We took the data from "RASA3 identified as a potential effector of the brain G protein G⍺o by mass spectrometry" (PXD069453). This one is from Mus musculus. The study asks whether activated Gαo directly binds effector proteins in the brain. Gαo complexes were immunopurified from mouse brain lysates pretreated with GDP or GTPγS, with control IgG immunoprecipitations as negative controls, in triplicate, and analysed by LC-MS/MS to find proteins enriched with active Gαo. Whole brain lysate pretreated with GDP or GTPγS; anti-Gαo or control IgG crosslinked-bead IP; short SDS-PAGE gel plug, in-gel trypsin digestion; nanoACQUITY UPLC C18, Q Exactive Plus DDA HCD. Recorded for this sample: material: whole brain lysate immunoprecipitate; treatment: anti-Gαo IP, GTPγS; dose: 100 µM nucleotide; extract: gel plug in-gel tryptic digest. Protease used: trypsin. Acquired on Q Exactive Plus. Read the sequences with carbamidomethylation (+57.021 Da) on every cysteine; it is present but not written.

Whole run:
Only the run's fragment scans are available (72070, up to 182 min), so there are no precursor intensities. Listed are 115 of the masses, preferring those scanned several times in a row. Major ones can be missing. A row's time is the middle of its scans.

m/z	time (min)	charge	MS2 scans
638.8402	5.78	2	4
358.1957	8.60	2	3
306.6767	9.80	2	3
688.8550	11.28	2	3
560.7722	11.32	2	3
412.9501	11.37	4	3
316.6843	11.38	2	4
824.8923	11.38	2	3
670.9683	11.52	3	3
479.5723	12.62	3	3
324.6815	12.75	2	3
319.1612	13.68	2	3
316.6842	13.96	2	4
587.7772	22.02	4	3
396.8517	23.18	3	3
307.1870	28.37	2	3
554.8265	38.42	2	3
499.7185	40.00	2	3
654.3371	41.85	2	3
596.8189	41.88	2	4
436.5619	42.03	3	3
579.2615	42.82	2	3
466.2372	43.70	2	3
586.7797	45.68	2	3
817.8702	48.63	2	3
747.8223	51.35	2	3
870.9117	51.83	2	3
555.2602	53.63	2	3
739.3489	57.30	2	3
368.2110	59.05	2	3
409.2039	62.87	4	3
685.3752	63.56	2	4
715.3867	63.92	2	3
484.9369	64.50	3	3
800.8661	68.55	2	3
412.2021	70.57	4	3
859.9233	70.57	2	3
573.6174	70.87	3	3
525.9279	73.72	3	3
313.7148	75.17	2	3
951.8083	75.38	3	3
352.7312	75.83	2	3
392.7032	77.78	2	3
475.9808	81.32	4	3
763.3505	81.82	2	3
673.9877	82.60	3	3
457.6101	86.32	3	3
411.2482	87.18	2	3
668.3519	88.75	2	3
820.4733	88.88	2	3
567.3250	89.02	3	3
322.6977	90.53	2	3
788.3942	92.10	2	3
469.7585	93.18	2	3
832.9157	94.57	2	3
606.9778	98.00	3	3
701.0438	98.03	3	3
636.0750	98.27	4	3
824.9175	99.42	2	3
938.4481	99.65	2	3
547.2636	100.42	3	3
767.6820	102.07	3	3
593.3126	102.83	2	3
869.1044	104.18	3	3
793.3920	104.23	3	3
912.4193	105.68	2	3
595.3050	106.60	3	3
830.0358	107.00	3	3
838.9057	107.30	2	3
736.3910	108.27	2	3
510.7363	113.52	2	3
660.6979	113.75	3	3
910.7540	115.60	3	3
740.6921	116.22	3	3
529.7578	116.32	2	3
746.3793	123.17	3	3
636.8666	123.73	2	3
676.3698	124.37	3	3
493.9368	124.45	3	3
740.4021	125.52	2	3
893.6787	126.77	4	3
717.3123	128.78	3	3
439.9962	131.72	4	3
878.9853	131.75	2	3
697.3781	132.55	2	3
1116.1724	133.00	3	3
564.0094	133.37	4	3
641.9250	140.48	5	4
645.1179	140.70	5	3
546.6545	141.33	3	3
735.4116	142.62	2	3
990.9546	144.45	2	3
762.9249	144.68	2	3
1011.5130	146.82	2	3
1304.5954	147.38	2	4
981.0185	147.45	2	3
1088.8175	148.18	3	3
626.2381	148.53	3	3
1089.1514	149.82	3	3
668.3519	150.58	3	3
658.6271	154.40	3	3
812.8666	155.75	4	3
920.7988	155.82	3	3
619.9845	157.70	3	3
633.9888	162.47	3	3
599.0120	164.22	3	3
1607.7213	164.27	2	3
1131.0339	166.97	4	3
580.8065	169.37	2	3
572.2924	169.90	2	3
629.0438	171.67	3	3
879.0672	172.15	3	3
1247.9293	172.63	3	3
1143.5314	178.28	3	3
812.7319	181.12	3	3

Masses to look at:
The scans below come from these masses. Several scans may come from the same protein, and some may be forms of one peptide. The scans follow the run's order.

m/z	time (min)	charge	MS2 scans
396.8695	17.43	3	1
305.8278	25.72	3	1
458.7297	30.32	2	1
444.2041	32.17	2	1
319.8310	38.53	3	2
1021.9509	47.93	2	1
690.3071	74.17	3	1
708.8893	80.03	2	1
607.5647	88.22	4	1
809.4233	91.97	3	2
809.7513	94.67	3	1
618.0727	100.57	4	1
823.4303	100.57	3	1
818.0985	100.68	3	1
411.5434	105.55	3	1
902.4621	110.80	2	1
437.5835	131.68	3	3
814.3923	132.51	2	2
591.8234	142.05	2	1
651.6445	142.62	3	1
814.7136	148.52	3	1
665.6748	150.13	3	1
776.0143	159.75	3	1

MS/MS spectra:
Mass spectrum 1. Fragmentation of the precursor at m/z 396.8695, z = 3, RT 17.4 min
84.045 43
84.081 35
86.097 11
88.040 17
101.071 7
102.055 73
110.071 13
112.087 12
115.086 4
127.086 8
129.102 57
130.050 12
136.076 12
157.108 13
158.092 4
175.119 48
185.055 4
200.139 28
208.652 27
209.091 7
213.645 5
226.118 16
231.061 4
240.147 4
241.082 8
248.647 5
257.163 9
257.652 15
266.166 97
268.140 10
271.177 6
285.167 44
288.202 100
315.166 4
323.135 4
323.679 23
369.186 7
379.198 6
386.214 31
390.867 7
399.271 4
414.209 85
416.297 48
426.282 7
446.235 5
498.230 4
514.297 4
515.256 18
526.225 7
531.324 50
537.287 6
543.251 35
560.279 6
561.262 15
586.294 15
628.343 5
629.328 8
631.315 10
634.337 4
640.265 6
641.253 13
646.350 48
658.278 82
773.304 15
Ranked matches:
  RQEEN[Deamidated]DKLR (confident, 99%)
Protein: Spectrin alpha chain, non-erythrocytic 1 (Sptan1, P16546)
Matched peaks: 84.045 imm(E-H2O) | 84.081 imm(K-NH3) | 86.097 imm(L/I) | 88.040 imm(D) | 101.071 imm(Q) | 102.055 imm(E) | 112.087 imm(R-NH3) | 157.108 y1-H2O | 158.092 y1-NH3 | 175.119 y1 | 200.139 y3-NH3 2+ | 208.652 y3 2+ | 231.061 int(N[Deamidated]D) | 257.163 y4-H2O 2+ | 257.652 y4-NH3 2+ | 266.166 y4 2+ | 268.140 b2-NH3 | 271.177 y2-NH3 | 285.167 b2 | 288.202 y2 | 315.166 y5-NH3 2+ | 323.679 y5 2+ | 379.198 y6-H2O 2+ | 386.214 a3 | 390.867 p-H2O 3+ | 399.271 y3-NH3 | 414.209 b3 | 416.297 y3 | 514.297 y4-NH3 | 515.256 a4 | 526.225 b4-NH3 | 531.324 y4 | 543.251 b4 | 628.343 y5-H2O | 629.328 y5-NH3 | 640.265 b5-H2O | 641.253 b5-NH3 | 646.350 y5 | 658.278 b5 | 773.304 b6

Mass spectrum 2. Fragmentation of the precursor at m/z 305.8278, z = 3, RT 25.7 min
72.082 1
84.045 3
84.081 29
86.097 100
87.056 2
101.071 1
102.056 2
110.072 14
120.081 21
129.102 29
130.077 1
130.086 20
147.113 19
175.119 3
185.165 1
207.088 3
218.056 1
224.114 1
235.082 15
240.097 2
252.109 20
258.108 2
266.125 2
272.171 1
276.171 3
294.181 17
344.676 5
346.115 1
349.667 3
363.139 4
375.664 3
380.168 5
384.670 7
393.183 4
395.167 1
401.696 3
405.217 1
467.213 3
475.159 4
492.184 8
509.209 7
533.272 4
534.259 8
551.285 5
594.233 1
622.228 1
Ranked matches:
  LNHQEFK (confident, 99%)
Protein: Spectrin alpha chain, non-erythrocytic 1 (Sptan1, P16546)
Matched peaks: 84.045 imm(E-H2O) | 84.081 imm(K-NH3) | 86.097 imm(L/I) | 87.056 imm(N) | 101.071 imm(Q) | 102.056 imm(E) | 110.072 imm(H) | 120.081 imm(F) | 129.102 y1-H2O | 130.086 y1-NH3 | 147.113 y1 | 224.114 int(NH-CO) | 240.097 int(QE-H2O) | 252.109 int(NH) | 258.108 int(QE) | 266.125 int(HQ) | 276.171 y2-H2O | 294.181 y2 | 344.676 y5 2+ | 380.168 int(NHQ) | 393.183 y6-NH3 2+ | 395.167 int(HQE) | 401.696 y6 2+ | 405.217 y3-H2O | 509.209 int(NHQE) | 533.272 y4-H2O | 534.259 y4-NH3 | 551.285 y4

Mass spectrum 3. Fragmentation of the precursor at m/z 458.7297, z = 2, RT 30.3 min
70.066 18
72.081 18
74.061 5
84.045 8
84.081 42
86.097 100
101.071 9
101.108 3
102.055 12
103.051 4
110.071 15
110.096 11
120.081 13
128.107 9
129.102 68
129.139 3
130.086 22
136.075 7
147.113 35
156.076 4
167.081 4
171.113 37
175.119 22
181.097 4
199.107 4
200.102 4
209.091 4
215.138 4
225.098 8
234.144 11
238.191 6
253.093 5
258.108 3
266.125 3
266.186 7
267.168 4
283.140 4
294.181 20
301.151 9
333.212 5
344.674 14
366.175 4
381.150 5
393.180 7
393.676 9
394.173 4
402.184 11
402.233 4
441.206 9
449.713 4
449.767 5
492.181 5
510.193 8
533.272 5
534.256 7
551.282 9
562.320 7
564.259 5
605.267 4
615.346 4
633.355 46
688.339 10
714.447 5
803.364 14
Against scan 2, the neutral mass is about 0.98 Da heavier. The peaks in common include that scan's y1, y2, y4 and y5 2+. Moved by the same mass, divided by the ion's charge: that scan's y6 2+ to 402.184.
Ranked matches:
  LN[Deamidated]HQEFK (confident, 99%)
Protein: Spectrin alpha chain, non-erythrocytic 1 (Sptan1, P16546)
Matched peaks: 84.045 imm(E-H2O) | 84.081 imm(K-NH3) | 86.097 imm(L/I) | 101.071 imm(Q) | 101.108 imm(K) | 102.055 imm(E) | 110.071 imm(H) | 120.081 imm(F) | 129.102 y1-H2O | 130.086 y1-NH3 | 147.113 y1 | 294.181 y2 | 344.674 y5 2+ | 366.175 b3 | 381.150 int(N[Deamidated]HQ) | 393.180 y6-H2O 2+ | 393.676 y6-NH3 2+ | 402.184 y6 2+ | 510.193 int(N[Deamidated]HQE) | 533.272 y4-H2O | 534.256 y4-NH3 | 551.282 y4 | 605.267 b5-H2O | 688.339 y5 | 803.364 y6

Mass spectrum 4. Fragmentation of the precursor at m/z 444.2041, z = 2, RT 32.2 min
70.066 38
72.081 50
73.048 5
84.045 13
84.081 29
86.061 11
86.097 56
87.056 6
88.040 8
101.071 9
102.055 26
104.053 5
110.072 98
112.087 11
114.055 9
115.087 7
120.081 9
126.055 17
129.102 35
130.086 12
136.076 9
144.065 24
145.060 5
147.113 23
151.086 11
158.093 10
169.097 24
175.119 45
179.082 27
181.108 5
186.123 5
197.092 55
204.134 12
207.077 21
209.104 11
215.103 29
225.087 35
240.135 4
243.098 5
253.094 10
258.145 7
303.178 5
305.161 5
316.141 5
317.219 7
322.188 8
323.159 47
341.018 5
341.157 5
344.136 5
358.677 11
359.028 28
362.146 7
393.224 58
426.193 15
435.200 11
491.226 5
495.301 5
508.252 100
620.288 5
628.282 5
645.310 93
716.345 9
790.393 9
Ranked matches:
  [Acetyl]-EAHDAFR (fairly confident, 85%)
Protein: Spectrin alpha chain, non-erythrocytic 1 (Sptan1, P16546)
Matched peaks: 84.045 imm(E-H2O) | 88.040 imm(D) | 102.055 imm(E) | 110.072 imm(H) | 112.087 imm(R-NH3) | 120.081 imm(F) | 144.065 a1 | 158.093 y1-NH3 | 175.119 y1 | 181.108 int(AH-CO) | 209.104 int(AH) | 215.103 a2 | 225.087 b2-H2O | 243.098 b2 | 253.094 int(HD) | 305.161 y2-NH3 | 322.188 y2 | 323.159 y5 2+ | 358.677 y6 2+ | 362.146 b3-H2O | 393.224 y3 | 435.200 p-H2O 2+ | 491.226 y4-NH3 | 508.252 y4 | 628.282 y5-NH3 | 645.310 y5 | 716.345 y6

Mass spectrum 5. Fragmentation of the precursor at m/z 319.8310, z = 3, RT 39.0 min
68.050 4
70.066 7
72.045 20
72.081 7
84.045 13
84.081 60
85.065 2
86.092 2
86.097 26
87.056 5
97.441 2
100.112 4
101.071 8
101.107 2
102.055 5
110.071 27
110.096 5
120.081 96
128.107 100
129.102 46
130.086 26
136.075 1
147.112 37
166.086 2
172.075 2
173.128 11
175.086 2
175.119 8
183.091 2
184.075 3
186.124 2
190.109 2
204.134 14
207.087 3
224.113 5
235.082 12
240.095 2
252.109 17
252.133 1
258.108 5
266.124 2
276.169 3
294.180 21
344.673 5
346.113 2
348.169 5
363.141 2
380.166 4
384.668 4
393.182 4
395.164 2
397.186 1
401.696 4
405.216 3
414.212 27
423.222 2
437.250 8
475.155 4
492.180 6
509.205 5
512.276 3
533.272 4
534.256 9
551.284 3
Compared with scan 2, the neutral mass is about 42.01 Da heavier. Recurring here: that scan's y1, y2, y4, y5 2+ and y6 2+.
Ranked matches:
  [Acetyl]-LNHQEFK (fairly confident, 85%)
Protein: Spectrin alpha chain, non-erythrocytic 1 (Sptan1, P16546)
Matched peaks: 84.045 imm(E-H2O) | 84.081 imm(K-NH3) | 86.097 imm(L/I) | 87.056 imm(N) | 101.071 imm(Q) | 101.107 imm(K) | 102.055 imm(E) | 110.071 imm(H) | 120.081 imm(F) | 128.107 a1 | 129.102 y1-H2O | 130.086 y1-NH3 | 147.112 y1 | 224.113 int(NH-CO) | 240.095 int(QE-H2O) | 252.109 int(NH) | 252.133 b2-H2O | 258.108 int(QE) | 266.124 int(HQ) | 276.169 y2-H2O | 294.180 y2 | 344.673 y5 2+ | 380.166 int(NHQ) | 393.182 y6-NH3 2+ | 395.164 int(HQE) | 397.186 b6-H2O 2+ | 401.696 y6 2+ | 405.216 y3-H2O | 423.222 y3 | 509.205 int(NHQE) | 533.272 y4-H2O | 534.256 y4-NH3 | 551.284 y4

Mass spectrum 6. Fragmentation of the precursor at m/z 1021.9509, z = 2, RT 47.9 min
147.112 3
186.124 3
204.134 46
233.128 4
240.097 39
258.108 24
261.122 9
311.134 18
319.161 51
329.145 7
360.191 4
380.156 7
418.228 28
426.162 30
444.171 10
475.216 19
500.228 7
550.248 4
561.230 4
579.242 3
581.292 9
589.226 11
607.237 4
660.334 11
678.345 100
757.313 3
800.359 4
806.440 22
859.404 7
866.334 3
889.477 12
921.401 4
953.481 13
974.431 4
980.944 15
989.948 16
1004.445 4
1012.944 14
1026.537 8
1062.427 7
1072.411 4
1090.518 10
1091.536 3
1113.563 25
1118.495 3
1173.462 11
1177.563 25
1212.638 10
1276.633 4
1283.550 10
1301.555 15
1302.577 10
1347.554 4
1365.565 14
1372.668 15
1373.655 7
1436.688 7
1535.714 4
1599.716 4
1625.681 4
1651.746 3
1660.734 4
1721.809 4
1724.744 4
Ranked matches:
  EQADYCVSHM[Oxidation]KPYVDGK (confident, 99%)
Protein: Spectrin alpha chain, non-erythrocytic 1 (Sptan1, P16546)
Matched peaks: 147.112 y1 | 186.124 y2-H2O | 204.134 y2 | 233.128 int(PY-CO) | 240.097 b2-H2O | 258.108 b2 | 261.122 int(PY) | 311.134 b3-H2O | 319.161 y3 | 329.145 b3 | 360.191 int(PYV) | 418.228 y4 | 426.162 b4-H2O | 444.171 b4 | 475.216 int(PYVD) | 500.228 int(SHM[Oxidation]K) | 579.242 a5 | 581.292 y5 | 589.226 b5-H2O | 607.237 b5 | 660.334 y6-H2O | 678.345 y6 | 800.359 y13 2+ | 806.440 y7 | 866.334 b7 | 889.477 y8-CH4SO | 953.481 y8 | 989.948 p-CH4SO 2+ | 1012.944 p-H2O 2+ | 1026.537 y9-CH4SO | 1072.411 b9-H2O | 1113.563 y10-CH4SO | 1173.462 b10-CH4SO | 1177.563 y10 | 1212.638 y11-CH4SO | 1276.633 y11 | 1301.555 b11-CH4SO | 1347.554 b11-H2O | 1365.565 b11 | 1372.668 y12-CH4SO | 1599.716 y13 | 1625.681 b13 | 1660.734 b14-CH4SO | 1724.744 b14

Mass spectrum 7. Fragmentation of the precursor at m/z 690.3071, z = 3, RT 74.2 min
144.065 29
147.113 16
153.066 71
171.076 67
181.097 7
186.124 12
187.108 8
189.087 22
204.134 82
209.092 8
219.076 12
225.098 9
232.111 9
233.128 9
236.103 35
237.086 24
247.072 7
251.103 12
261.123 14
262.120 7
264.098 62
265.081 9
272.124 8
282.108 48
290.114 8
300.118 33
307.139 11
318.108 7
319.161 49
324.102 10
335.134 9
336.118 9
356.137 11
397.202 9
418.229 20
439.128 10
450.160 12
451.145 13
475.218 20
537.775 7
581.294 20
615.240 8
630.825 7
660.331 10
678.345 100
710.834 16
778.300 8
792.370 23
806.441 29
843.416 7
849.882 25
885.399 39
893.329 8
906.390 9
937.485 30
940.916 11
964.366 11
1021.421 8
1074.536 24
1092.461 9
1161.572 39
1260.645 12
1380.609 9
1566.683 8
Against scan 6, this peptide measures about 26.01 Da heavier. Shared peaks include that scan's y1, y2, y3, y4, y5, y6 and y7.
Ranked matches:
  [Acetyl]-EQADYCVSHMKPYVDGK (leaning, 80%)
Protein: Spectrin alpha chain, non-erythrocytic 1 (Sptan1, P16546), if the peptide is right
Matched peaks: 144.065 a1 | 147.113 y1 | 186.124 y2-H2O | 187.108 y2-NH3 | 204.134 y2 | 225.098 int(SH) | 233.128 int(PY-CO) | 261.123 int(PY) | 272.124 a2 | 282.108 b2-H2O | 300.118 b2 | 319.161 y3 | 324.102 int(YC) | 356.137 int(SHM) | 397.202 int(HMK) | 418.229 y4 | 439.128 int(DYC) | 475.218 int(PYVD) | 537.775 y9 2+ | 581.294 y5 | 630.825 y11 2+ | 660.331 y6-H2O | 678.345 y6 | 710.834 y12 2+ | 792.370 y13 2+ | 806.441 y7 | 849.882 y14 2+ | 885.399 y15 2+ | 937.485 y8 | 940.916 y16-NH3 2+ | 1074.536 y9 | 1161.572 y10 | 1260.645 y11

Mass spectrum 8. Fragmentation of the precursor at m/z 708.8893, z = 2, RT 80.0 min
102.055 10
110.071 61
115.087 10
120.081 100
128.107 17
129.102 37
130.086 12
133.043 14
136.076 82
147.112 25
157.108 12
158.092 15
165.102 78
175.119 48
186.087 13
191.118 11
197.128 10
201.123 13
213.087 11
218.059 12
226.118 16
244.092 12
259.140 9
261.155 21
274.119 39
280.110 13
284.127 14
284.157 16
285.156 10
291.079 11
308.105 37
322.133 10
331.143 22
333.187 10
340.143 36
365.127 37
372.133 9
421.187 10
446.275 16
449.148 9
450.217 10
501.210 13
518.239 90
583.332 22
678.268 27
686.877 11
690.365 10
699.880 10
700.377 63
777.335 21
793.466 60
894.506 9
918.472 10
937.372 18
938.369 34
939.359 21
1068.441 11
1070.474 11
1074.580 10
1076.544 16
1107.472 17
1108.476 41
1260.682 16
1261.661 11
Ranked matches:
  RWTQLLANSATR (fairly confident, 90%)
Protein: Spectrin alpha chain, non-erythrocytic 1 (Sptan1, P16546)
Matched peaks: 157.108 y1-H2O | 158.092 y1-NH3 | 175.119 y1 | 259.140 y2-NH3 | 699.880 p-H2O 2+ | 700.377 p-NH3 2+ | 1074.580 y10 | 1260.682 y11

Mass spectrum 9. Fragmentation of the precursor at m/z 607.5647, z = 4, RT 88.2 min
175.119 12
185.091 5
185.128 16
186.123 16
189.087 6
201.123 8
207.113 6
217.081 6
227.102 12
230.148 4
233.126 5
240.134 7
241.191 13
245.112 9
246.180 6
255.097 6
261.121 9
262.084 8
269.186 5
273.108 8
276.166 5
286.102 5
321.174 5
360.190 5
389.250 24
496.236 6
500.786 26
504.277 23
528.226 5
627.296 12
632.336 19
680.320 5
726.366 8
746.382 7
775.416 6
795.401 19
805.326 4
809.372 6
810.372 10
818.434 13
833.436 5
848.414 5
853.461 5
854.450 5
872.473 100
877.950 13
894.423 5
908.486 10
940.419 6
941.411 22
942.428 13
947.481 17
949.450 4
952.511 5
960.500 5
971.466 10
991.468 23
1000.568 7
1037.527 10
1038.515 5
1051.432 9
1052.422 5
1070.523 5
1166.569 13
Ranked matches:
  ALSSEGKPYVTKEELYQN[Deamidated]LTR (confident, 98%)
Protein: Spectrin alpha chain, non-erythrocytic 1 (Sptan1, P16546)
Matched peaks: 175.119 y1 | 185.128 b2 | 186.123 y3-H2O 2+ | 276.166 y2 | 360.190 int(PYV) | 389.250 y3 | 504.277 y4 | 632.336 y5 | 795.401 y6 | 877.950 y14 2+ | 908.486 y7 | 1037.527 y8 | 1166.569 y9

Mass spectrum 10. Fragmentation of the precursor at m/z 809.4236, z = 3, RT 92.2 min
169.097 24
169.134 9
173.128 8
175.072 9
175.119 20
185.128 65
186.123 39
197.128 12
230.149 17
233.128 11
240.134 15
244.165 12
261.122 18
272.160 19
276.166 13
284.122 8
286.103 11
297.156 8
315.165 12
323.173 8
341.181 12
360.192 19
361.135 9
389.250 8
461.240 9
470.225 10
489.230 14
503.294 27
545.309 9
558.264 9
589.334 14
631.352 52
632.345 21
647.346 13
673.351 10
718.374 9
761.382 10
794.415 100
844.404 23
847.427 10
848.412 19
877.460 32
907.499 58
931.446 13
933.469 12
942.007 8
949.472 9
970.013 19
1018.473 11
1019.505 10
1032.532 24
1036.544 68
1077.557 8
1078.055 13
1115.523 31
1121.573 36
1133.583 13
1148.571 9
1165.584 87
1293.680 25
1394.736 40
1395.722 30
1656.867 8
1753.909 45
Against scan 9, this peptide measures about 0.98 Da lighter. The peaks in common include scan 9's b2, y1, y2 and y3. Moved by the same mass: scan 9's y4 to 503.294, y5 to 631.352, y6 to 794.415, y7 to 907.499, y8 to 1036.544.
Ranked matches:
  ALSSEGKPYVTKEELYQNLTR (confident, 99%)
Protein: Spectrin alpha chain, non-erythrocytic 1 (Sptan1, P16546)
Matched peaks: 175.072 int(SS) | 175.119 y1 | 185.128 b2 | 186.123 y3-H2O 2+ | 230.149 int(TK) | 233.128 int(PY-CO) | 244.165 a3 | 261.122 int(PY) | 272.160 b3 | 276.166 y2 | 297.156 int(EGK-H2O) | 315.165 int(EGK) | 341.181 b4-H2O | 360.192 int(PYV) | 361.135 int(SSEG) | 389.250 y3 | 461.240 int(PYVT) | 470.225 b5-H2O | 503.294 y4 | 589.334 int(PYVTK) | 631.352 y5 | 647.346 y10 2+ | 673.351 b7 | 718.374 int(PYVTKE) | 794.415 y6 | 877.460 y14 2+ | 907.499 y7 | 933.469 b9 | 970.013 y16 2+ | 1019.505 b18 2+ | 1032.532 b10 | 1036.544 y8 | 1078.055 y18 2+ | 1121.573 y19 2+ | 1133.583 b11 | 1165.584 y9 | 1293.680 y10 | 1394.736 y11 | 1656.867 y13 | 1753.909 y14

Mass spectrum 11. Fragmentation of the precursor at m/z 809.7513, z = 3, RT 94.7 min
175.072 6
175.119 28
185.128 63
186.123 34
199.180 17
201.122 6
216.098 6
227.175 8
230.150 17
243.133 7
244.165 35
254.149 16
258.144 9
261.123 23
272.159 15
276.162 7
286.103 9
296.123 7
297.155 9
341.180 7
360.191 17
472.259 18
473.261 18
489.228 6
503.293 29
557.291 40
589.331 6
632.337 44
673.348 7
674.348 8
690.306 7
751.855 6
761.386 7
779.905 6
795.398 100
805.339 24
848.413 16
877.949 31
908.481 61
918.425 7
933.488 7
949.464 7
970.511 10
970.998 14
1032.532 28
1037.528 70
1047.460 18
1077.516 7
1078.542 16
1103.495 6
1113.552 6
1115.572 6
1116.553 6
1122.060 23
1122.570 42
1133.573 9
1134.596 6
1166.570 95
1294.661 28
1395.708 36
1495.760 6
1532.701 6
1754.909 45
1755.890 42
The same neutral mass as scan 9, at another charge, but 6 min later. A modification may sit on another residue here, which would move the fragments between the two sites. Shared peaks include that scan's y1, y2, y5, y6, y7, y8, y9 and y14 2+.
Ranked matches:
  ALSSEGKPYVTKEELYQ[Deamidated]NLTR (fairly confident, 95%)
Protein: Spectrin alpha chain, non-erythrocytic 1 (Sptan1, P16546)
Matched peaks: 175.072 int(SS) | 175.119 y1 | 185.128 b2 | 186.123 y3-H2O 2+ | 201.122 int(LS) | 230.150 int(TK) | 243.133 int(EL) | 244.165 a3 | 254.149 b3-H2O | 258.144 int(KE) | 261.123 int(PY) | 272.159 b3 | 276.162 y2 | 341.180 b4-H2O | 360.191 int(PYV) | 503.293 y4 | 589.331 int(PYVTK) | 632.337 y5 | 673.348 b7 | 795.398 y6 | 877.949 y14 2+ | 908.481 y7 | 933.488 y15-NH3 2+ | 970.511 y16 2+ | 1032.532 b10 | 1037.528 y8 | 1078.542 y18 2+ | 1113.552 y19-NH3 2+ | 1115.572 b11-H2O | 1116.553 b11-NH3 | 1122.060 y19 2+ | 1122.570 y19 2+ M+1 | 1133.573 b11 | 1166.570 y9 | 1294.661 y10 | 1395.708 y11 | 1754.909 y14

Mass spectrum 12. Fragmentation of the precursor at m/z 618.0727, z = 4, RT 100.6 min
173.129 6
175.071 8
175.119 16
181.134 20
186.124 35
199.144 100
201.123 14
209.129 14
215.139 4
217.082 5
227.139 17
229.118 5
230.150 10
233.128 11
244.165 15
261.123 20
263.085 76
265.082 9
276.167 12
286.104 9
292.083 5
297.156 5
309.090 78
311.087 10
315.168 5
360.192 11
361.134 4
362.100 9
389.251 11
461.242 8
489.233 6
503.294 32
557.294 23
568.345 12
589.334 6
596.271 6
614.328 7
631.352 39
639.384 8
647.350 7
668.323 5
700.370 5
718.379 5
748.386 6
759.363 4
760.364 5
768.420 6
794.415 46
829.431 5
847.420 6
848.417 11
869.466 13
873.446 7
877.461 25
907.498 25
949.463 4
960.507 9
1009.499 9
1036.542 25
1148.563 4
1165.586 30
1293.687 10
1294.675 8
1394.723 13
Compared with scan 10, the neutral mass is about 43.01 Da heavier. Recurring here: scan 10's y6, y7, y8, y9, y10, y10 2+, y11 and y14 2+. Moved by the same mass: that scan's b3 to 315.168.
Ranked matches:
  [Carbamyl]-ALSSEGKPYVTKEELYQNLTR (fairly confident, 85%)
Protein: Spectrin alpha chain, non-erythrocytic 1 (Sptan1, P16546)
Matched peaks: 175.119 y1 | 186.124 y3-H2O 2+ | 276.167 y2 | 297.156 b3-H2O | 315.168 b3 | 360.192 int(PYV) | 361.134 int(SSEG) | 389.251 y3 | 461.242 int(PYVT) | 503.294 y4 | 589.334 int(PYVTK) | 614.328 y5-NH3 | 631.352 y5 | 647.350 y10 2+ | 718.379 int(PYVTKE) | 794.415 y6 | 829.431 b15-H2O 2+ | 877.461 y14 2+ | 907.498 y7 | 1036.542 y8 | 1148.563 y9-NH3 | 1165.586 y9 | 1293.687 y10 | 1394.723 y11

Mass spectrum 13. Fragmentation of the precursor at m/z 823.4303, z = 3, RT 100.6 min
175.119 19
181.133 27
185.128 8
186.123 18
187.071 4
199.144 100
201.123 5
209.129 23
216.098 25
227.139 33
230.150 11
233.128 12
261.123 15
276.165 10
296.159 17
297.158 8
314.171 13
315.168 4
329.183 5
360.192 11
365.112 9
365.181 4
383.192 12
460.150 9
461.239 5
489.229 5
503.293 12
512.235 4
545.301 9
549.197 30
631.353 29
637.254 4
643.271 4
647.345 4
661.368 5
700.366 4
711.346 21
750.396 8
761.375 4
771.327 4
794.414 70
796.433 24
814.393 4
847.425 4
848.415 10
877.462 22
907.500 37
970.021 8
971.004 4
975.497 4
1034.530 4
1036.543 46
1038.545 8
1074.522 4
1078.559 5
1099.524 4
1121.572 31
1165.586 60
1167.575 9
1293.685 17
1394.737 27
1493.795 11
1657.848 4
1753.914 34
Compared with scan 10, this peptide measures about 42.02 Da heavier. The peaks in common include scan 10's y9, y10, y10 2+, y11, y14, y14 2+, y16 2+ and y19 2+.
Ranked matches:
  [Acetyl]-ALSSEGKPYVTKEELYQNLTR (fairly confident, 90%)
Protein: Spectrin alpha chain, non-erythrocytic 1 (Sptan1, P16546)
Matched peaks: 175.119 y1 | 186.123 y3-H2O 2+ | 187.071 int(EG) | 199.144 a2 | 201.123 int(LS) | 209.129 b2-H2O | 227.139 b2 | 230.150 int(TK) | 233.128 int(PY-CO) | 261.123 int(PY) | 276.165 y2 | 296.159 b3-H2O | 297.158 int(EGK-H2O) | 314.171 b3 | 315.168 int(EGK) | 329.183 int(NLT) | 360.192 int(PYV) | 383.192 b4-H2O | 461.239 int(PYVT) | 503.293 y4 | 512.235 b5-H2O | 631.353 y5 | 647.345 y10 2+ | 794.414 y6 | 877.462 y14 2+ | 907.500 y7 | 970.021 y16 2+ | 1034.530 y17 2+ | 1036.543 y8 | 1121.572 y19 2+ | 1165.586 y9 | 1293.685 y10 | 1394.737 y11 | 1493.795 y12 | 1657.848 b15-NH3 | 1753.914 y14

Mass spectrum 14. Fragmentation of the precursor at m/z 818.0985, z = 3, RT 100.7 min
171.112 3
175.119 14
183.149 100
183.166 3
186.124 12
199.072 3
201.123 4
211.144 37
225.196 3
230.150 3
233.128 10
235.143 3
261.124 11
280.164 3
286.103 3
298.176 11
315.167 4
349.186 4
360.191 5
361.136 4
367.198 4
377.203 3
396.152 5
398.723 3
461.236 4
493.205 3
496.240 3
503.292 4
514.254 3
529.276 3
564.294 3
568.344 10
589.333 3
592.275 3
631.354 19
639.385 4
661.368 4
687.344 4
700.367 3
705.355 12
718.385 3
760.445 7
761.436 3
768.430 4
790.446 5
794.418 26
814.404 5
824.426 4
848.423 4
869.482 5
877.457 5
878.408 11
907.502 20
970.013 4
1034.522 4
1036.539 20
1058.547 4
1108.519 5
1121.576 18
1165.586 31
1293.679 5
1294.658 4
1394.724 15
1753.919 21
Against scan 10, this peptide measures about 26.02 Da heavier. Shared peaks include that scan's y8, y9, y10, y11, y14, y14 2+, y16 2+ and y19 2+. Shifted by that mass: that scan's b3 to 298.176, b10 to 1058.547.
Ranked matches:
  [Delta:H(2)C(2)]-ALSSEGKPYVTKEELYQNLTR (fairly confident, 85%)
Protein: Spectrin alpha chain, non-erythrocytic 1 (Sptan1, P16546)
Matched peaks: 175.119 y1 | 183.149 a2 | 186.124 y3-H2O 2+ | 201.123 int(LS) | 211.144 b2 | 230.150 int(TK) | 233.128 int(PY-CO) | 261.124 int(PY) | 280.164 b3-H2O | 298.176 b3 | 315.167 int(EGK) | 360.191 int(PYV) | 361.136 int(SSEG) | 367.198 b4-H2O | 461.236 int(PYVT) | 496.240 b5-H2O | 503.292 y4 | 514.254 b5 | 589.333 int(PYVTK) | 631.354 y5 | 700.367 b13-NH3 2+ | 794.418 y6 | 877.457 y14 2+ | 907.502 y7 | 970.013 y16 2+ | 1034.522 y17 2+ | 1036.539 y8 | 1058.547 b10 | 1121.576 y19 2+ | 1165.586 y9 | 1293.679 y10 | 1394.724 y11 | 1753.919 y14

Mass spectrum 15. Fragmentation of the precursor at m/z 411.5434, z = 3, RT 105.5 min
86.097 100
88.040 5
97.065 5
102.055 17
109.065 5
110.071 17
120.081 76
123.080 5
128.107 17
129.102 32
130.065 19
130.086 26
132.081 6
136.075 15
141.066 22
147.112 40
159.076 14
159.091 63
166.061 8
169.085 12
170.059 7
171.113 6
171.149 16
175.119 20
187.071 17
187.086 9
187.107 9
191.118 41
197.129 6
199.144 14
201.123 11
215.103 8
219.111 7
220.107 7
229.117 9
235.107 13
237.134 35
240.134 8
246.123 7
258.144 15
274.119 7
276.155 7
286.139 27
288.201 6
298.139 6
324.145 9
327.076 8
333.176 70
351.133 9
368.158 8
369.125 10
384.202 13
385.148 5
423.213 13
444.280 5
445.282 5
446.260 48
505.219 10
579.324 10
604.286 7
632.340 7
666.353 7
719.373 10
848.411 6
Ranked matches:
  ADVVESWIGEK (confident, 99%)
Protein: Spectrin alpha chain, non-erythrocytic 1 (Sptan1, P16546) (or a close relative)
Matched peaks: 86.097 imm(L/I) | 88.040 imm(D) | 102.055 imm(E) | 129.102 y1-H2O | 130.086 y1-NH3 | 147.112 y1 | 159.076 a2 | 159.091 imm(W) | 171.113 int(IG) | 171.149 int(VV-CO) | 187.071 b2 | 187.107 int(DV-CO) | 199.144 int(VV) | 201.123 int(VE-CO) | 215.103 int(DV) | 229.117 int(VE) | 246.123 int(SW-CO) | 258.144 a3 | 274.119 int(SW) | 276.155 y2 | 286.139 b3 | 333.176 y3 | 446.260 y4 | 632.340 y5 | 719.373 y6 | 848.411 y7

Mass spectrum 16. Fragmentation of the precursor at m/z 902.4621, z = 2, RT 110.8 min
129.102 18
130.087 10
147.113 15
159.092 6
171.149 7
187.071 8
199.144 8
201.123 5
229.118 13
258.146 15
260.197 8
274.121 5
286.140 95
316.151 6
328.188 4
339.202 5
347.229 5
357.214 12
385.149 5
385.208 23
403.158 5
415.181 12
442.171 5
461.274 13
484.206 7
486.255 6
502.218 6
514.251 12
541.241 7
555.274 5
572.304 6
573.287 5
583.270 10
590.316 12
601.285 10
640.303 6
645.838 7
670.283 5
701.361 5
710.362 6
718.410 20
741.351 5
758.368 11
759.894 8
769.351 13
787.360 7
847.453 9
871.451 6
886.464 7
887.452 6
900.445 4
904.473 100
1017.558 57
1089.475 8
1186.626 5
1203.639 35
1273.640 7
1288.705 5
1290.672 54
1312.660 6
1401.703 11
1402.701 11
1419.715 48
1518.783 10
Compared with scan 15, this peptide measures about 571.30 Da heavier. The peaks in common include that scan's b2, b3 and y1. Moved by the same mass: that scan's y2 to 847.453 (y7 here), y3 to 904.473 (y8 here), y4 to 1017.558 (y9 here), y5 to 1203.639 (y10 here), y6 to 1290.672 (y11 here).
Ranked matches:
  ADVVESWIGEKENSLK (confident, 99%)
Protein: Spectrin alpha chain, non-erythrocytic 1 (Sptan1, P16546)
Matched peaks: 129.102 y1-H2O | 130.087 y1-NH3 | 147.113 y1 | 159.092 imm(W) | 171.149 int(VV-CO) | 187.071 b2 | 199.144 int(VV) | 201.123 int(SL) | 229.118 int(VE) | 258.146 a3 | 260.197 y2 | 274.121 int(SW) | 286.140 b3 | 316.151 int(VES) | 328.188 int(VVE) | 347.229 y3 | 357.214 a4 | 385.149 int(ESW-H2O) | 385.208 b4 | 403.158 int(ESW) | 461.274 y4 | 486.255 a5 | 514.251 b5 | 572.304 y5-H2O | 573.287 y5-NH3 | 583.270 b6-H2O | 590.316 y5 | 601.285 b6 | 645.838 y11 2+ | 701.361 y12-H2O 2+ | 710.362 y12 2+ | 718.410 y6 | 759.894 y13 2+ | 769.351 b7-H2O | 787.360 b7 | 847.453 y7 | 886.464 y8-H2O | 887.452 y8-NH3 | 900.445 b8 | 904.473 y8 | 1017.558 y9 | 1203.639 y10 | 1273.640 y11-NH3 | 1290.672 y11 | 1401.703 y12-H2O | 1402.701 y12-H2O M+1 | 1419.715 y12 | 1518.783 y13

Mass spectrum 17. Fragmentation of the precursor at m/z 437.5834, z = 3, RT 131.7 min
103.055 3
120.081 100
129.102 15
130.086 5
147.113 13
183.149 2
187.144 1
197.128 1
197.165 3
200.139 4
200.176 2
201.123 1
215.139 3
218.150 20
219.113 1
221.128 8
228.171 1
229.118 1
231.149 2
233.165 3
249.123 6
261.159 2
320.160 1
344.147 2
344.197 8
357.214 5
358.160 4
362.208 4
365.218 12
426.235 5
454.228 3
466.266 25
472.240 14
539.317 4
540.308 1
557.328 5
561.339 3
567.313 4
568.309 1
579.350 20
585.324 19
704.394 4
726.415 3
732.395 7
Ranked matches:
  KVEDLFLTFAK (confident, 99%)
Protein: Spectrin alpha chain, non-erythrocytic 1 (Sptan1, P16546)
Matched peaks: 120.081 imm(F) | 129.102 y1-H2O | 130.086 y1-NH3 | 147.113 y1 | 187.144 int(LT-CO) | 197.128 int(LT-H2O) | 200.139 y2-H2O | 200.176 a2 | 201.123 y2-NH3 | 215.139 int(LT) | 218.150 y2 | 219.113 int(FA) | 221.128 int(TF-CO) | 228.171 b2 | 229.118 int(VE) | 233.165 int(LF-CO) | 249.123 int(TF) | 261.159 int(LF) | 320.160 int(TFA) | 344.147 int(VED) | 344.197 int(FLT-H2O) | 357.214 b3 | 358.160 int(EDL) | 362.208 int(FLT) | 365.218 y3 | 454.228 b4-H2O | 466.266 y4 | 472.240 b4 | 557.328 a5 | 561.339 y5-H2O | 567.313 b5-H2O | 579.350 y5 | 585.324 b5 | 704.394 a6 | 726.415 y6 | 732.395 b6

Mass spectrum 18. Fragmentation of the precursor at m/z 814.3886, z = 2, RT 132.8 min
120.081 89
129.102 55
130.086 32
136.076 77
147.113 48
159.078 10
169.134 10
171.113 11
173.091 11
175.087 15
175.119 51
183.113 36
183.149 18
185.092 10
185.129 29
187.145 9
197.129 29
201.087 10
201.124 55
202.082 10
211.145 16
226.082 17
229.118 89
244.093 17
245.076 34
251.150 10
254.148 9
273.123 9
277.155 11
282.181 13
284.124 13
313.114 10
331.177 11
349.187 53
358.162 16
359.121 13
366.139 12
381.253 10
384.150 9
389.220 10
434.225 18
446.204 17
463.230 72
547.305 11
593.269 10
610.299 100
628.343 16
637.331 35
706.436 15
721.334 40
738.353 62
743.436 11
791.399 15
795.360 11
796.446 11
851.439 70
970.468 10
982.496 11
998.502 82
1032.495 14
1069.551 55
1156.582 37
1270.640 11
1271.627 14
Ranked matches:
  LDENSAFLQFNW[Oxidation]K (fairly confident, 90%)
Protein: Spectrin alpha chain, non-erythrocytic 1 (Sptan1, P16546)
Matched peaks: 120.081 imm(F) | 129.102 y1-H2O | 130.086 y1-NH3 | 147.113 y1 | 159.078 int(SA) | 201.124 a2 | 202.082 int(NS) | 226.082 int(EN-H2O) | 229.118 b2 | 244.093 int(EN) | 245.076 int(DE) | 331.177 y2-H2O | 349.187 y2 | 358.162 b3 | 359.121 int(DEN) | 389.220 int(FLQ) | 446.204 y3-NH3 | 463.230 y3 | 593.269 y4-NH3 | 610.299 y4 | 721.334 y5-NH3 | 738.353 y5 | 851.439 y6 | 998.502 y7 | 1069.551 y8 | 1156.582 y9 | 1270.640 y10

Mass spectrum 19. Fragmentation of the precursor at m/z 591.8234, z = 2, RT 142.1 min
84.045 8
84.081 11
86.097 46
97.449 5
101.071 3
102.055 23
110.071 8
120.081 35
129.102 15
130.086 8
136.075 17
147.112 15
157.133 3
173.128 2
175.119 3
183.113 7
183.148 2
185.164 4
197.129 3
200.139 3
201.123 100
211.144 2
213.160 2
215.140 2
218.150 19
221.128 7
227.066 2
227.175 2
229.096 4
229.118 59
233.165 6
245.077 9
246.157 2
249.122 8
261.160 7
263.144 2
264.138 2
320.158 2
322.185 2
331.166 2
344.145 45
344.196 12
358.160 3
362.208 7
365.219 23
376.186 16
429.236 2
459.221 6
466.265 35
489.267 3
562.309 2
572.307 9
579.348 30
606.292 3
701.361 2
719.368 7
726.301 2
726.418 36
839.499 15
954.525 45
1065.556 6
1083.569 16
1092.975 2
Against scan 17, the neutral mass is about 128.10 Da lighter. Shared peaks include scan 17's y1, y2, y3, y4, y5 and y6. Moved by the same mass: that scan's b3 to 229.118 (b2 here), b4 to 344.145 (b3 here).
Ranked matches:
  VEDLFLTFAK (confident, 99%)
Protein: Spectrin alpha chain, non-erythrocytic 1 (Sptan1, P16546)
Matched peaks: 84.045 imm(E-H2O) | 84.081 imm(K-NH3) | 86.097 imm(L/I) | 102.055 imm(E) | 120.081 imm(F) | 129.102 y1-H2O | 130.086 y1-NH3 | 147.112 y1 | 197.129 int(LT-H2O) | 200.139 y2-H2O | 201.123 a2 | 215.140 int(LT) | 218.150 y2 | 221.128 int(TF-CO) | 227.066 int(ED-H2O) | 229.118 b2 | 233.165 int(LF-CO) | 245.077 int(ED) | 249.122 int(TF) | 261.160 int(LF) | 320.158 int(TFA) | 344.145 b3 | 344.196 int(FLT-H2O) | 358.160 int(EDL) | 362.208 int(FLT) | 365.219 y3 | 376.186 int(DLF) | 466.265 y4 | 489.267 int(DLFL) | 579.348 y5 | 726.418 y6 | 839.499 y7 | 954.525 y8 | 1065.556 y9-H2O | 1083.569 y9

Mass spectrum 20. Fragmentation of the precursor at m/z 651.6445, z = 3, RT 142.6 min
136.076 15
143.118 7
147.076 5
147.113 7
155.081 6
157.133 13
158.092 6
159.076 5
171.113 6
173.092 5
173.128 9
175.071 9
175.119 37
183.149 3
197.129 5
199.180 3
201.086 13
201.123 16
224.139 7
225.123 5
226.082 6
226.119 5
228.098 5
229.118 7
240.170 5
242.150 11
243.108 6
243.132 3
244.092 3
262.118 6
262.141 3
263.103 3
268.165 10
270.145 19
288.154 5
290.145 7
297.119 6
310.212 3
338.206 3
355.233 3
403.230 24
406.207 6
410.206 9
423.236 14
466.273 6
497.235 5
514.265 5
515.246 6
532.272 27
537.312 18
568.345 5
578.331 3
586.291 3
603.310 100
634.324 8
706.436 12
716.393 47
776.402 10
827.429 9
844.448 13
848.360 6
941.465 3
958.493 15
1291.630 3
Ranked matches:
  SSLSSAQ[Deamidated]ADFNQLAELDR (fairly confident, 95%)
Protein: Spectrin alpha chain, non-erythrocytic 1 (Sptan1, P16546)
Matched peaks: 147.076 a2 | 158.092 y1-NH3 | 159.076 int(SA) | 173.092 int(AQ[Deamidated]-CO) | 173.128 int(SL-CO) | 175.071 b2 | 175.119 y1 | 201.086 int(AQ[Deamidated]) | 201.123 int(SL) | 225.123 int(EL-H2O) | 229.118 int(LD) | 242.150 int(QL) | 243.108 int(NQ) | 243.132 int(EL) | 262.118 int(FN) | 263.103 int(DF) | 270.145 b3-H2O | 288.154 b3 | 290.145 y2 | 403.230 y3 | 514.265 y4-H2O | 515.246 b6-H2O | 532.272 y4 | 603.310 y5 | 716.393 y6 | 827.429 y7-NH3 | 844.448 y7 | 848.360 b9 | 941.465 y8-NH3 | 958.493 y8 | 1291.630 y11

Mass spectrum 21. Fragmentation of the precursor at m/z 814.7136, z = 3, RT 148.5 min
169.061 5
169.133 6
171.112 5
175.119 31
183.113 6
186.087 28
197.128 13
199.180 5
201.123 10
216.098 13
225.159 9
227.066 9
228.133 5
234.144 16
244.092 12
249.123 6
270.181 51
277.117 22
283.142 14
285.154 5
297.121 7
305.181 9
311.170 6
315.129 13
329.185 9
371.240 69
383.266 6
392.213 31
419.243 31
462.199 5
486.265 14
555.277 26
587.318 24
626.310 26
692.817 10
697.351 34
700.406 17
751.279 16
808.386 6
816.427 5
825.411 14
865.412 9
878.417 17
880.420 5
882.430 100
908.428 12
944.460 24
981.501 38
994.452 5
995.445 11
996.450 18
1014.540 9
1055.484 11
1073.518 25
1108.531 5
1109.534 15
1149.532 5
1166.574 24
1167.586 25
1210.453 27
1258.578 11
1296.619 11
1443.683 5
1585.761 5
Ranked matches:
  KASAFNSW[Oxidation]FENAEEDLTDPVR (tentative, 60%)
Protein: Spectrin alpha chain, non-erythrocytic 1 (Sptan1, P16546), if the peptide is right
Matched peaks: 175.119 y1 | 183.113 b2-NH3 | 285.154 y5-H2O 2+ | 297.121 int(ENA-H2O) | 315.129 int(ENA) | 371.240 y3 | 462.199 int(FENA) | 486.265 y4 | 587.318 y5 | 700.406 y6 | 908.428 b8 | 944.460 y8 | 1055.484 b9 | 1073.518 y9 | 1258.578 y11

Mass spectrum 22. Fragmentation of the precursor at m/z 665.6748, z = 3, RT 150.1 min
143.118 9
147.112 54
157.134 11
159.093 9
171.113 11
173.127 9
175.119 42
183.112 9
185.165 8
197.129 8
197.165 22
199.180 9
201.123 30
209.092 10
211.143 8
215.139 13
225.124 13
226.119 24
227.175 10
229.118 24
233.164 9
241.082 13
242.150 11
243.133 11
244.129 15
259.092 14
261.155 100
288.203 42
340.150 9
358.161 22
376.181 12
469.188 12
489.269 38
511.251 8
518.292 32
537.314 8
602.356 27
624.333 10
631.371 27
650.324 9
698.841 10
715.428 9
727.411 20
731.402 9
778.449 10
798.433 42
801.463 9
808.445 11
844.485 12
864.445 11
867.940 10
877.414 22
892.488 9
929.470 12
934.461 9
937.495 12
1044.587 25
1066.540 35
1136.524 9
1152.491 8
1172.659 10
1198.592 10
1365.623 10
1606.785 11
Ranked matches:
  KIEDLGAAMEEALILDNK with a sodium ion in place of a proton (+21.982 Da); the site is not settled (fairly confident, 90%)
Protein: Spectrin alpha chain, non-erythrocytic 1 (Sptan1, P16546)
Matched peaks: 147.112 y1 | 242.150 int(LGA) | 244.129 y2-NH3 | 261.155 y2 | 340.150 int(IED-H2O) | 358.161 int(IED) | 376.181 y3 | 489.269 y4 | 602.356 y5 | 698.841 y13 2+ | 715.428 y6 | 727.411 b7 | 798.433 b8 | 867.940 b16 2+ | 877.414 y16 2+ | 929.470 b9 | 937.495 y8 | 1066.540 y9 | 1606.785 y15-H2O

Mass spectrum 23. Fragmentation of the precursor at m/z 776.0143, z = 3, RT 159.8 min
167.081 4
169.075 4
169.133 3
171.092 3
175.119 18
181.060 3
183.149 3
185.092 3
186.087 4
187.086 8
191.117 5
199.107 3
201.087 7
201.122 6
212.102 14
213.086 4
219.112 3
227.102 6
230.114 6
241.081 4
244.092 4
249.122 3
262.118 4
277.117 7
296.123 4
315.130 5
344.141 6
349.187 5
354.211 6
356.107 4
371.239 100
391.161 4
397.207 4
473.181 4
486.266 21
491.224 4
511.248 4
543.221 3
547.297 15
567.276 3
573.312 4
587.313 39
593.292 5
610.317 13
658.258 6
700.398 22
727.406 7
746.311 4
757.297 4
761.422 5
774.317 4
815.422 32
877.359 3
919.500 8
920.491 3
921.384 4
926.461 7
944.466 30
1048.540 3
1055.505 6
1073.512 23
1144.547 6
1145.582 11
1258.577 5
Ranked matches:
  ASAFNS[Formyl]WFENAEEDLTDPVR (fairly confident, 85%)
Protein: Spectrin alpha chain, non-erythrocytic 1 (Sptan1, P16546)
Matched peaks: 175.119 y1 | 185.092 int(DP-CO) | 186.087 int(NA) | 191.117 int(AF-CO) | 201.087 int(AE) | 212.102 b3-H2O | 213.086 int(DP) | 219.112 int(AF) | 230.114 b3 | 244.092 int(EN) | 249.122 int(FE-CO) | 262.118 int(FN) | 277.117 int(FE) | 315.130 int(ENA) | 354.211 y3-NH3 | 371.239 y3 | 391.161 int(FEN) | 486.266 y4 | 491.224 b5 | 587.313 y5 | 700.398 y6 | 774.317 b7-H2O | 815.422 y7 | 921.384 b8-H2O | 926.461 y8-H2O | 944.466 y8 | 1055.505 y9-H2O | 1073.512 y9 | 1144.547 y10

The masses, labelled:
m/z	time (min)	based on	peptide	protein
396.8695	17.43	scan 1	RQEEN[Deamidated]DKLR	Sptan1
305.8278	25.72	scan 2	LNHQEFK	Sptan1
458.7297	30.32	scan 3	LN[Deamidated]HQEFK	Sptan1
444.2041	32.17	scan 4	[Acetyl]-EAHDAFR	Sptan1
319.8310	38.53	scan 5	[Acetyl]-LNHQEFK	Sptan1
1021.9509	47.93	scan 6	EQADYCVSHM[Oxidation]KPYVDGK	Sptan1
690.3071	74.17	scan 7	[Acetyl]-EQADYCVSHMKPYVDGK (uncertain)	Sptan1, if the peptide is right
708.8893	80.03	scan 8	RWTQLLANSATR	Sptan1
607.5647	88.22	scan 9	ALSSEGKPYVTKEELYQN[Deamidated]LTR	Sptan1
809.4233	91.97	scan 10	ALSSEGKPYVTKEELYQNLTR	Sptan1
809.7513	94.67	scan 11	ALSSEGKPYVTKEELYQ[Deamidated]NLTR	Sptan1
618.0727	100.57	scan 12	[Carbamyl]-ALSSEGKPYVTKEELYQNLTR	Sptan1
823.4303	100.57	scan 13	[Acetyl]-ALSSEGKPYVTKEELYQNLTR	Sptan1
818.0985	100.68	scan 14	[Delta:H(2)C(2)]-ALSSEGKPYVTKEELYQNLTR	Sptan1
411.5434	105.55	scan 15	ADVVESWIGEK	Sptan1 (or a close relative)
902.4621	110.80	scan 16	ADVVESWIGEKENSLK	Sptan1
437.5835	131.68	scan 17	KVEDLFLTFAK	Sptan1
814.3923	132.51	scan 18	LDENSAFLQFNW[Oxidation]K	Sptan1
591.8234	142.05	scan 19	VEDLFLTFAK	Sptan1
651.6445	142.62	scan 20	SSLSSAQ[Deamidated]ADFNQLAELDR	Sptan1
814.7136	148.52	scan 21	KASAFNSW[Oxidation]FENAEEDLTDPVR (uncertain)	Sptan1, if the peptide is right
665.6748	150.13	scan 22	KIEDLGAAMEEALILDNK with a sodium ion in place of a proton (+21.982 Da) (unlocalised)	Sptan1
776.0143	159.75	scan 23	ASAFNS[Formyl]WFENAEEDLTDPVR	Sptan1

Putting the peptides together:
- Scans 1, 2, 3, 4, 5, 6, 8, 9, 10, 11, 12, 13, 14, 15, 16, 17, 18, 19, 20, 22 and 23: 14 peptides of Spectrin alpha chain, non-erythrocytic 1 (Sptan1, P16546). These scans cover residues 1972-2000, 2064-2075, 2088-2098, 2100-2119, 2131-2155, 2199-2207, 2264-2281, 2343-2349 and 2415-2452 of its 2472 residues. 1 of the peptides could also come from a close relative. Scans 7 and 21 may belong here too.